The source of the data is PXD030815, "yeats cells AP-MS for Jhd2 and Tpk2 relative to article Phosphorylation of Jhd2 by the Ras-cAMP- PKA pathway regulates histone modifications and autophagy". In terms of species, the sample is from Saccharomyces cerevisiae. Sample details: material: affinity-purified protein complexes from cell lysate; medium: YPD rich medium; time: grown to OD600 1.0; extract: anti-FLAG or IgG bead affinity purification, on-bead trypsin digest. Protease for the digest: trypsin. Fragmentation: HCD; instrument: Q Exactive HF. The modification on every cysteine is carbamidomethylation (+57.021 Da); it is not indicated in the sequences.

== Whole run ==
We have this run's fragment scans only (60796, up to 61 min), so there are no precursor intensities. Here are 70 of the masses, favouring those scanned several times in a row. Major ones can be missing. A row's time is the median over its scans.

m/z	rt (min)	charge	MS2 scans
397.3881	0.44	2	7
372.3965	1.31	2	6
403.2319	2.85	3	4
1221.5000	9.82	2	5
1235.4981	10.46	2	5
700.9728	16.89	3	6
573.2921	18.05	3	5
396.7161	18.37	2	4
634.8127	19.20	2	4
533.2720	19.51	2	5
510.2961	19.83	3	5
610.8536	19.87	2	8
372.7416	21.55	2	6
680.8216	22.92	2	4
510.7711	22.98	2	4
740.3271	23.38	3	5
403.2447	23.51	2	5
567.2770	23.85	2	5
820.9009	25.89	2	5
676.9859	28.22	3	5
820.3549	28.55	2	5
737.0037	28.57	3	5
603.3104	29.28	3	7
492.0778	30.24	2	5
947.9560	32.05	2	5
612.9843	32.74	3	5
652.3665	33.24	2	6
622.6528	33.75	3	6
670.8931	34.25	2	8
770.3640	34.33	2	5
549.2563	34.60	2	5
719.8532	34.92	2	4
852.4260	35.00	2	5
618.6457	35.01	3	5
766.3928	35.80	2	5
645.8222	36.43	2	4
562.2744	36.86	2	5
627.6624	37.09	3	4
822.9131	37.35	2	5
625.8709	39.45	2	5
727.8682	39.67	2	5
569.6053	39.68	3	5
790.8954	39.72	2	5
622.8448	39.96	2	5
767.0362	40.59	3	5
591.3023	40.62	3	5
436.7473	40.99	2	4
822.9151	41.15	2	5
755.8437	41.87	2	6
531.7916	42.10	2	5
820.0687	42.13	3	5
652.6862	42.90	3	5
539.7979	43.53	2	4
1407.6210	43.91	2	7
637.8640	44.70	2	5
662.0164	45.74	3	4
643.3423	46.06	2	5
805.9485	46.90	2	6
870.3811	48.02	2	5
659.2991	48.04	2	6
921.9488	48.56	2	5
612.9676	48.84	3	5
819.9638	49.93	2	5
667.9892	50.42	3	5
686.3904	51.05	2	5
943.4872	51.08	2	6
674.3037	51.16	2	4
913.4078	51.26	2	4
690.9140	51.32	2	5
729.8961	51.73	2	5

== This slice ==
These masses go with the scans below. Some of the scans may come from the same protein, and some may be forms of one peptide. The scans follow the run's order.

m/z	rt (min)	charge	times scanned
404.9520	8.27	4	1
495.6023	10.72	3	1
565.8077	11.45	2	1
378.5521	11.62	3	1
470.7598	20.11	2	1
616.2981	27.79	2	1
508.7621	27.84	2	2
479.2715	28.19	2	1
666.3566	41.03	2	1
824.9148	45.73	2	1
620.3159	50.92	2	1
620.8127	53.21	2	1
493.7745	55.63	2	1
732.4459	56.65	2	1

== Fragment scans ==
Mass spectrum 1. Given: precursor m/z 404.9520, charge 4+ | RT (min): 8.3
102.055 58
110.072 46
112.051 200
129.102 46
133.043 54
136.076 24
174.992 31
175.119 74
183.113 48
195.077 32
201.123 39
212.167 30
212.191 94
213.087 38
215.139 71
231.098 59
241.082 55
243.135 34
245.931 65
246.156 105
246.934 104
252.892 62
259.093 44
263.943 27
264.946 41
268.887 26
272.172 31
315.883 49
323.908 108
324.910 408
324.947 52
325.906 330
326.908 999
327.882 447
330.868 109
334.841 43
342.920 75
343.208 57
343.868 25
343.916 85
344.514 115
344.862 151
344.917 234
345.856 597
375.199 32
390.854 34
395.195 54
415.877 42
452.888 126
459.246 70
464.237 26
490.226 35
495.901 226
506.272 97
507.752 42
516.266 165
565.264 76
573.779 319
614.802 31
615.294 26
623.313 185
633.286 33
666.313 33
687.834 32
Peak labels:
  573.779 y9²⁺
  623.313 y10²⁺
  516.266 y8²⁺
  344.514 y8³⁺
  246.156 y2
  565.264 y9-NH3²⁺
  175.119 y1
  215.139 a2
  459.246 y7²⁺
  102.055 Imm-E
  395.195 y6²⁺
  415.877 y10³⁺
  507.752 y8-NH3²⁺
  243.135 b2
  633.286 y5
  375.199 y3
  687.834 y11²⁺
  614.802 y10-NH3²⁺
Leading candidate: IEEVDNKREEEAR (prob. 99%)

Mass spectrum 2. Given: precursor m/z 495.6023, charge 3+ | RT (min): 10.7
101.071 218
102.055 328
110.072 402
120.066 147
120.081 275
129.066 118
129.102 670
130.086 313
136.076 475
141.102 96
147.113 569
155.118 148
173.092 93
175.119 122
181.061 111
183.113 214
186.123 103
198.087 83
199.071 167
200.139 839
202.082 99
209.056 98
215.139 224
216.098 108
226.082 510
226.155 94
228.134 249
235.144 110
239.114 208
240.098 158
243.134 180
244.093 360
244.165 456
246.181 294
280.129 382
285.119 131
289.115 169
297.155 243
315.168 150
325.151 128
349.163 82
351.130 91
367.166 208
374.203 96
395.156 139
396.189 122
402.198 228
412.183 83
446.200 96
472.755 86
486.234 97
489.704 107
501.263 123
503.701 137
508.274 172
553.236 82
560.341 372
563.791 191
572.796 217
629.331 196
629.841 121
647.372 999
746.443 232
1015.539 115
Peak labels:
  200.139 a2
  129.102 y1-H2O
  147.113 y1
  244.165 y2
  102.055 Imm-E
  130.086 y1-NH3
  228.134 b2
  572.796 y10²⁺
  629.331 y11²⁺
  563.791 y10-H2O²⁺
  508.274 y9²⁺
  501.263 internal EDKK
  1015.539 y9
  226.155 y2-H2O
  472.755 y8²⁺
Leading candidate: NLIEAAEDKKEPK (prob. 99%)

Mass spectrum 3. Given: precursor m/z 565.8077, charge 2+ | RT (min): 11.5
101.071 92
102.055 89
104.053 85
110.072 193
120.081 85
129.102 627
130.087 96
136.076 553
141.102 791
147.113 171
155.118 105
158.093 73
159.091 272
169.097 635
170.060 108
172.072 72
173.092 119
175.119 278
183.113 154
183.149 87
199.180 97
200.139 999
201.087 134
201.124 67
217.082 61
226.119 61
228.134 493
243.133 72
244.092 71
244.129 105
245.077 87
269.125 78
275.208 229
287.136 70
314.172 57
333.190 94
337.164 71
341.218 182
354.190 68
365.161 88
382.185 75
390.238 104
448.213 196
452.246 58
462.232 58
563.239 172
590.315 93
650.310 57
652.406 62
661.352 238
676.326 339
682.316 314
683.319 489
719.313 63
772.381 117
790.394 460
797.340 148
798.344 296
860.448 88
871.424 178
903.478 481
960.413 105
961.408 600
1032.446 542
Relative to scan 2, the neutral mass is about 354.18 Da lighter. Shared peaks include that scan's b2 and y1. Shifted by that mass, divided by the ion's charge: scan 2's y9 to 661.352 (y6 here), y11²⁺ to 452.246 (y8²⁺ here).
Peak labels:
  200.139 a2
  129.102 y1-H2O
  228.134 b2
  903.478 y8
  790.394 y7
  661.352 y6
  275.208 y2
  341.218 b3
  147.113 y1
  772.381 y7-H2O
  390.238 y3
  130.087 y1-NH3
  590.315 y5
  102.055 Imm-E
  452.246 y8²⁺
  314.172 internal IEA
Leading candidate: NLIEAAEDKK (prob. 99%)

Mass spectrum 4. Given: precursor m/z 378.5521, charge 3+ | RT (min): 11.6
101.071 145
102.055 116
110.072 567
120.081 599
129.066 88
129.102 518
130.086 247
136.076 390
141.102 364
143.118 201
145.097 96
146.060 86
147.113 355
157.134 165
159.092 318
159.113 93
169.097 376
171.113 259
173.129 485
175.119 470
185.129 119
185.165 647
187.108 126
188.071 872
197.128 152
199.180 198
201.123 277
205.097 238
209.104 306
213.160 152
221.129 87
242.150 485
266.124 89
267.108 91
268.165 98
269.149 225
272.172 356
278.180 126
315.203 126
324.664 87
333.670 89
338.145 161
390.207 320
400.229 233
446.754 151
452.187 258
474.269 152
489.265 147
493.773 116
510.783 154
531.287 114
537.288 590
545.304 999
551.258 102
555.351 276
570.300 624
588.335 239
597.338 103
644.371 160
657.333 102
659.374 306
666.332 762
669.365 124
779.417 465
Peak labels:
  666.332 y5
  537.288 y4
  110.072 Imm-H
  242.150 b3
  175.119 y1
  779.417 y6
  272.172 y2
  171.113 b2
  400.229 y3
  269.149 y4²⁺
  143.118 a2
  510.783 y9²⁺
  446.754 y7²⁺
  101.071 Imm-Q
  102.055 Imm-E
  333.670 y5²⁺
  324.664 y5-H2O²⁺
Leading candidate: LGALIEHQPR (prob. 99%)

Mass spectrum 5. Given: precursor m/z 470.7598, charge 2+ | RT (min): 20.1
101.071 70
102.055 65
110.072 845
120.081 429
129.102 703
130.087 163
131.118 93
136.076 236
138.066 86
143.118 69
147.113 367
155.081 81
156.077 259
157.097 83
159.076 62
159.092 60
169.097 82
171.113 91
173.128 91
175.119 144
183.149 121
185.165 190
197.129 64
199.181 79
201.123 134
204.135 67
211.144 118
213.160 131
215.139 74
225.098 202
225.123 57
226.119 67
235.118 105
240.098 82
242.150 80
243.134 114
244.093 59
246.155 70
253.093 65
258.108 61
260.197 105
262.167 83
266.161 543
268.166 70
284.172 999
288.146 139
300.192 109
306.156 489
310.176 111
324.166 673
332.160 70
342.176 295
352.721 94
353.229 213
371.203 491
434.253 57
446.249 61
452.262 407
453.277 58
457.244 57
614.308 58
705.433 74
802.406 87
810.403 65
Peak labels:
  129.102 y1-H2O
  120.081 Imm-F
  147.113 y1
  136.076 Imm-Y
  130.087 y1-NH3
  310.176 y2
  242.150 b2
  101.071 Imm-Q
  102.055 Imm-E
  810.403 y6-NH3
  614.308 b5-NH3
  225.123 b2-NH3
  457.244 y3
Leading candidate: LQELFYK (prob. 40%)

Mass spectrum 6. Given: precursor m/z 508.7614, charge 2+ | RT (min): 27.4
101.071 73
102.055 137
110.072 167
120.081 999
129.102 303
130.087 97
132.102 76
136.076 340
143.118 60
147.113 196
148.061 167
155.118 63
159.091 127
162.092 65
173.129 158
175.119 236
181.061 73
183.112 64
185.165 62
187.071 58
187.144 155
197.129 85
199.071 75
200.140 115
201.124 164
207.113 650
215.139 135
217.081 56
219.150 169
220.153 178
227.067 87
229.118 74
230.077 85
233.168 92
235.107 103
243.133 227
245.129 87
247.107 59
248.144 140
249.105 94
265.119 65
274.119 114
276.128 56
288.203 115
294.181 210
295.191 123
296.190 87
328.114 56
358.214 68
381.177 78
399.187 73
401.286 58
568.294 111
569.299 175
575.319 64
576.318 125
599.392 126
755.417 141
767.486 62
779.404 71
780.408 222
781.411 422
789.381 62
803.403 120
Peak labels:
  175.119 y1
  102.055 Imm-E
  159.091 Imm-W
  200.140 a2
  789.381 y6
Leading candidate: NLDEIAWR (prob. 25%)

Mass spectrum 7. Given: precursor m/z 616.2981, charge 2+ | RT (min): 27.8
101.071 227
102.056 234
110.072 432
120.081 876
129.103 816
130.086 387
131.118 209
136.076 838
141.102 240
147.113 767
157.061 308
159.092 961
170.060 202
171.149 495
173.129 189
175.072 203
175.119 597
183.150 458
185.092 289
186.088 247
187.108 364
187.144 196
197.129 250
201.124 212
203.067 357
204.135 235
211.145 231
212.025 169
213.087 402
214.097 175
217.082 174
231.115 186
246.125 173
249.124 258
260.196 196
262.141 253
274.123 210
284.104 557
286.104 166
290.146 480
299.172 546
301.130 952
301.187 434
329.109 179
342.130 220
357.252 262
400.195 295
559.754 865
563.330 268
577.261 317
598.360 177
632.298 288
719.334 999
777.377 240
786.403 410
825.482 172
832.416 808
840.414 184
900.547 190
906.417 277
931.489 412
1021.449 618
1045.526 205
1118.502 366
Peak labels:
  159.092 Imm-W
  559.754 y9²⁺
  129.103 y1-H2O
  147.113 y1
  1021.449 y8
  183.150 a2
  130.086 y1-NH3
  1118.502 y9
  577.261 y4
  906.417 y7
  262.141 y2
  777.377 y6
  102.056 Imm-E
  211.145 b2
  342.130 internal PDE
Leading candidate: IPDESLWEDK (prob. 99%)

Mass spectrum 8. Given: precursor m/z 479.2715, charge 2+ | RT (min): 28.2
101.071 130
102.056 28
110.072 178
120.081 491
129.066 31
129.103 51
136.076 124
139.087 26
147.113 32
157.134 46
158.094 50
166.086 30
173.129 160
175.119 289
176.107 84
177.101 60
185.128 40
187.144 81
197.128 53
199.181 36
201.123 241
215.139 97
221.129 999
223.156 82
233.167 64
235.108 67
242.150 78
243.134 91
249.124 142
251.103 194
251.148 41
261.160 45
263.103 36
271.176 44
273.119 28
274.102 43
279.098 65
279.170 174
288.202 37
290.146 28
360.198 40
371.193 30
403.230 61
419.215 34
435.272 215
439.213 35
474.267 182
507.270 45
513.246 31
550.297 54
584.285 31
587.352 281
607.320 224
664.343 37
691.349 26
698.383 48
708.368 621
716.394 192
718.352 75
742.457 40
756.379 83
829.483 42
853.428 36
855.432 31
Peak labels:
  175.119 y1
  587.352 y5
  716.394 y6
  474.267 y4
  101.071 a2
  242.150 b3
  403.230 y3
  158.094 y1-NH3
  698.383 y6-H2O
  829.483 y7
  129.066 b2
  371.193 b4
  273.119 y2-NH3
  102.056 Imm-E
  290.146 y2
Leading candidate: GALELALDR (prob. 99%)

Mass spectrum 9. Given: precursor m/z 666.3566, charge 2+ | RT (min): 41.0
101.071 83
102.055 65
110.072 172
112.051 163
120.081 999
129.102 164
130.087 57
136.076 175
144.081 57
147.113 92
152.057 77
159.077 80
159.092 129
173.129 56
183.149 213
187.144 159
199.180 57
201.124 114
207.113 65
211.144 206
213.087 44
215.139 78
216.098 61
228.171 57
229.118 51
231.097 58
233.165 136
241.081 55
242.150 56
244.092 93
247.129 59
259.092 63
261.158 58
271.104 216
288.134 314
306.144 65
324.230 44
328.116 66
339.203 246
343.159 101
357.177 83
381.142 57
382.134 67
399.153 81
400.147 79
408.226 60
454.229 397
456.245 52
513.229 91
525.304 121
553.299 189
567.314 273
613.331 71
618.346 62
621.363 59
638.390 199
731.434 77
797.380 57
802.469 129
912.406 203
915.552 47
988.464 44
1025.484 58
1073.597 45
Peak labels:
  129.102 y1-H2O
  802.469 y8
  147.113 y1
  399.153 b4-H2O
  731.434 y7
  328.116 b3-H2O
  102.055 a1
  259.092 b2
  618.346 y6
  231.097 a2
  130.087 y1-NH3
  241.081 b2-H2O
  915.552 y9
Leading candidate: EESALAIADVVSK (prob. 90%)

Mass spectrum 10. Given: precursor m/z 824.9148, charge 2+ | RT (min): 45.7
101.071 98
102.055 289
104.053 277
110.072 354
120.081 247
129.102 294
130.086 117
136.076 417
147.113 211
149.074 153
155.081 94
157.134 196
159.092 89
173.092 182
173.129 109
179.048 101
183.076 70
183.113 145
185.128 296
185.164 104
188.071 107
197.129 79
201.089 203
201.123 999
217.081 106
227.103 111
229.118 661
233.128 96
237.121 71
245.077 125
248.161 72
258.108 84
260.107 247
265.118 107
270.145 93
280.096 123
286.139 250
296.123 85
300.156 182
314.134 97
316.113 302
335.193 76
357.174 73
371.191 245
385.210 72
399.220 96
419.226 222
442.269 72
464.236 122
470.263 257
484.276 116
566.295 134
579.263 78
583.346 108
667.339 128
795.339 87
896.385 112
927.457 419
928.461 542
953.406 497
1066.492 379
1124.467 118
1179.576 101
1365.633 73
Peak labels:
  953.406 y9
  1066.492 y10
  185.128 b2
  129.102 y1-H2O
  102.055 Imm-E
  470.263 b5
  286.139 internal VDA
  147.113 y1
  157.134 a2
  300.156 internal DAI
  464.236 y4
  130.086 y1-NH3
  896.385 y8
  583.346 b6
  1179.576 y11
  399.220 b4
  795.339 y7
  579.263 y5
  335.193 y3
  1365.633 y13
  248.161 y2
  442.269 a5
Leading candidate: ALVDAIIGTSEDESTK (prob. 99%)

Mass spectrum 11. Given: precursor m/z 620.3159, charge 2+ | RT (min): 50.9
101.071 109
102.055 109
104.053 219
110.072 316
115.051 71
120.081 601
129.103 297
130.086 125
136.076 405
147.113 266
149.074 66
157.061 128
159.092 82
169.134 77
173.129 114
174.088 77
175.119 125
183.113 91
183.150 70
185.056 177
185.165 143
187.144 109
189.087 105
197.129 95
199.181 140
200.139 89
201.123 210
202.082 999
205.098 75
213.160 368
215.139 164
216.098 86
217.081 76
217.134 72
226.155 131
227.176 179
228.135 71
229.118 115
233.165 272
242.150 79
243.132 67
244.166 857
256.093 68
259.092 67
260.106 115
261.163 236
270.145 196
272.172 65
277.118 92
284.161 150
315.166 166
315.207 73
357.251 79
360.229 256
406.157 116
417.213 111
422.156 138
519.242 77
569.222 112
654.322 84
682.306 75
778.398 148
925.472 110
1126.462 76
Peak labels:
  202.082 b2
  244.166 y2
  120.081 Imm-F
  136.076 Imm-Y
  129.103 y1-H2O
  147.113 y1
  185.056 b2-NH3
  315.166 b3
  778.398 y6
  422.156 internal EEY
  226.155 y2-H2O
  130.086 y1-NH3
  569.222 internal FEEY
  925.472 y7
  102.055 Imm-E
  357.251 y3
  519.242 internal LFEE
  174.088 a2
Leading candidate: SNLFEEYIPK (prob. 99%)

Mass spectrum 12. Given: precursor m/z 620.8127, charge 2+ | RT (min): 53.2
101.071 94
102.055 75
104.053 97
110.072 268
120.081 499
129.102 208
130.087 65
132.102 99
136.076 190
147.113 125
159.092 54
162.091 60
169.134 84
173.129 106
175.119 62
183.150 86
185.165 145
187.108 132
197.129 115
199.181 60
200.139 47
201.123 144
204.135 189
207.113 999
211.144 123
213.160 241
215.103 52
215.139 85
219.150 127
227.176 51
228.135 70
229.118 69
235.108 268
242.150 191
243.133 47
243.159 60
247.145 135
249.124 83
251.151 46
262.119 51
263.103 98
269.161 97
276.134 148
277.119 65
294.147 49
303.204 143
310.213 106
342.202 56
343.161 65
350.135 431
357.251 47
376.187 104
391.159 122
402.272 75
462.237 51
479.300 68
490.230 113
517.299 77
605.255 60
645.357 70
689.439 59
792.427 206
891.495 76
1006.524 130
Peak labels:
  207.113 a2
  120.081 Imm-F
  350.135 b3
  235.108 b2
  129.102 y1-H2O
  792.427 y7
  204.135 y2
  276.134 internal FQ
  303.204 y3
  247.145 internal VF
  187.108 y2-NH3
  1006.524 y9
  219.150 internal VF-CO
  147.113 y1
  391.159 internal FQD
  490.230 internal DVFQ
  263.103 internal FD
  101.071 Imm-Q
  517.299 y5
  891.495 y8
  402.272 y4
  645.357 y6
  130.087 y1-NH3
  343.161 internal QDV
  215.103 internal DV
Leading candidate: SFDVFQDVVGK (prob. 99%)

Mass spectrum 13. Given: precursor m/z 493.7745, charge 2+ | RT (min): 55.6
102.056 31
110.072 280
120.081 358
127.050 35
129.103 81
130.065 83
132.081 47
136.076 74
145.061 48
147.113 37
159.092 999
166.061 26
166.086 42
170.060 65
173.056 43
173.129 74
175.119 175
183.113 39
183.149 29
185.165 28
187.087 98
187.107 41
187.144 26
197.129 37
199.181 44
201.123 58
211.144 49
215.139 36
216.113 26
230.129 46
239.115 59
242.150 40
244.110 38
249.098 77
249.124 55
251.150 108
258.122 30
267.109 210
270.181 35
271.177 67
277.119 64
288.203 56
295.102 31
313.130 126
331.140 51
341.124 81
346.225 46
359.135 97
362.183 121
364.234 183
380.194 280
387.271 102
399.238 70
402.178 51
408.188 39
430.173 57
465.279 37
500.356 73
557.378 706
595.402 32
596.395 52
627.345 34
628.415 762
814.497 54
Peak labels:
  159.092 Imm-W
  628.415 y6
  557.378 y5
  175.119 y1
  387.271 y3
  359.135 b3
  341.124 b3-H2O
  500.356 y4
  399.238 y7-NH3²⁺
  271.177 y2-NH3
  430.173 b4
  288.203 y2
  814.497 y7
  402.178 a4
  331.140 a3
  145.061 a2
  230.129 internal WA-CO
  173.056 b2
  242.150 internal AGL
  244.110 internal GW
  270.181 internal GLV
  258.122 internal WA
  216.113 internal GW-CO
Leading candidate: N(+0.98)GWAGLVLR (prob. 98%)

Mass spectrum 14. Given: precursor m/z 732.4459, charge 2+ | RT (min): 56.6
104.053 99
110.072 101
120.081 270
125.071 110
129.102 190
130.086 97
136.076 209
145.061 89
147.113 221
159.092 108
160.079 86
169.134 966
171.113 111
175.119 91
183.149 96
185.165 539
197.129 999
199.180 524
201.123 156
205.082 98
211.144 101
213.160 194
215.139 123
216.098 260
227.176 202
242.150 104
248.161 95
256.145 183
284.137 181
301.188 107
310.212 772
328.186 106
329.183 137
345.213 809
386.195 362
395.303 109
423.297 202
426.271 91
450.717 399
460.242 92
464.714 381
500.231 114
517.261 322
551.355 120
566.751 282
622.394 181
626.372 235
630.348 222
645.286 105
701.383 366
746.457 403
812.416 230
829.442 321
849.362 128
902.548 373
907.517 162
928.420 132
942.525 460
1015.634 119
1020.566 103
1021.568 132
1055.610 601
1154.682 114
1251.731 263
Peak labels:
  345.213 y3
  310.212 b3
  1055.610 y10
  185.165 a2
  942.525 y9
  701.383 y7
  517.261 y5
  829.442 y8
  1251.731 y12
  626.372 y12²⁺
  812.416 y8-NH3
  630.348 y6
  147.113 y1
  423.297 internal PVLL
  213.160 b2
  129.102 y1-H2O
  622.394 internal PVLLQA
  551.355 internal PVLLQ
  500.231 y5-NH3
  1154.682 y11
  328.186 y3-NH3
  242.150 internal AIG
  130.086 y1-NH3
  248.161 y2
  460.242 y4
  426.271 internal LLQA
Leading candidate: LVPVLLQAIGDPTK (prob. 99%)

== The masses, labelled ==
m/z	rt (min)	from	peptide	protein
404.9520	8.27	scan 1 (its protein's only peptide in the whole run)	IEEVDNKREEEAR	RUD3 (rests on one peptide)
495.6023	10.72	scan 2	NLIEAAEDKKEPK	GCN1
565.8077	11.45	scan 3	NLIEAAEDKK	GCN1
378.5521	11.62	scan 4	LGALIEHQPR	GCN1
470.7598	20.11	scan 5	LQELFYK (only a guess)	GCN1, if the peptide is right
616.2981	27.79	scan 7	IPDESLWEDK	SER1
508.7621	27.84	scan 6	NLDEIAWR (only a guess)	GCN1, if the peptide is right
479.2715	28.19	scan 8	GALELALDR	GCN1
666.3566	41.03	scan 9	EESALAIADVVSK	GCN1
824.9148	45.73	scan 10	ALVDAIIGTSEDESTK	GCN1
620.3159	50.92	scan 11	SNLFEEYIPK	GCN1
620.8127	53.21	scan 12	SFDVFQDVVGK	GCN1
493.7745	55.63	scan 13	N(+0.98)GWAGLVLR	GCN1
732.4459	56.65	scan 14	LVPVLLQAIGDPTK	GCN1

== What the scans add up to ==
- Scans 2, 3, 4, 8, 9, 10, 11, 12, 13 and 14: 10 peptides of eIF-2-alpha kinase activator GCN1 (GCN1, P33892). These scans cover residues 126-135, 650-658, 1371-1383, 1527-1540, 1974-1984, 2064-2088, 2228-2240 and 2319-2328 of its 2672 residues. Scans 5 and 6 may belong here too.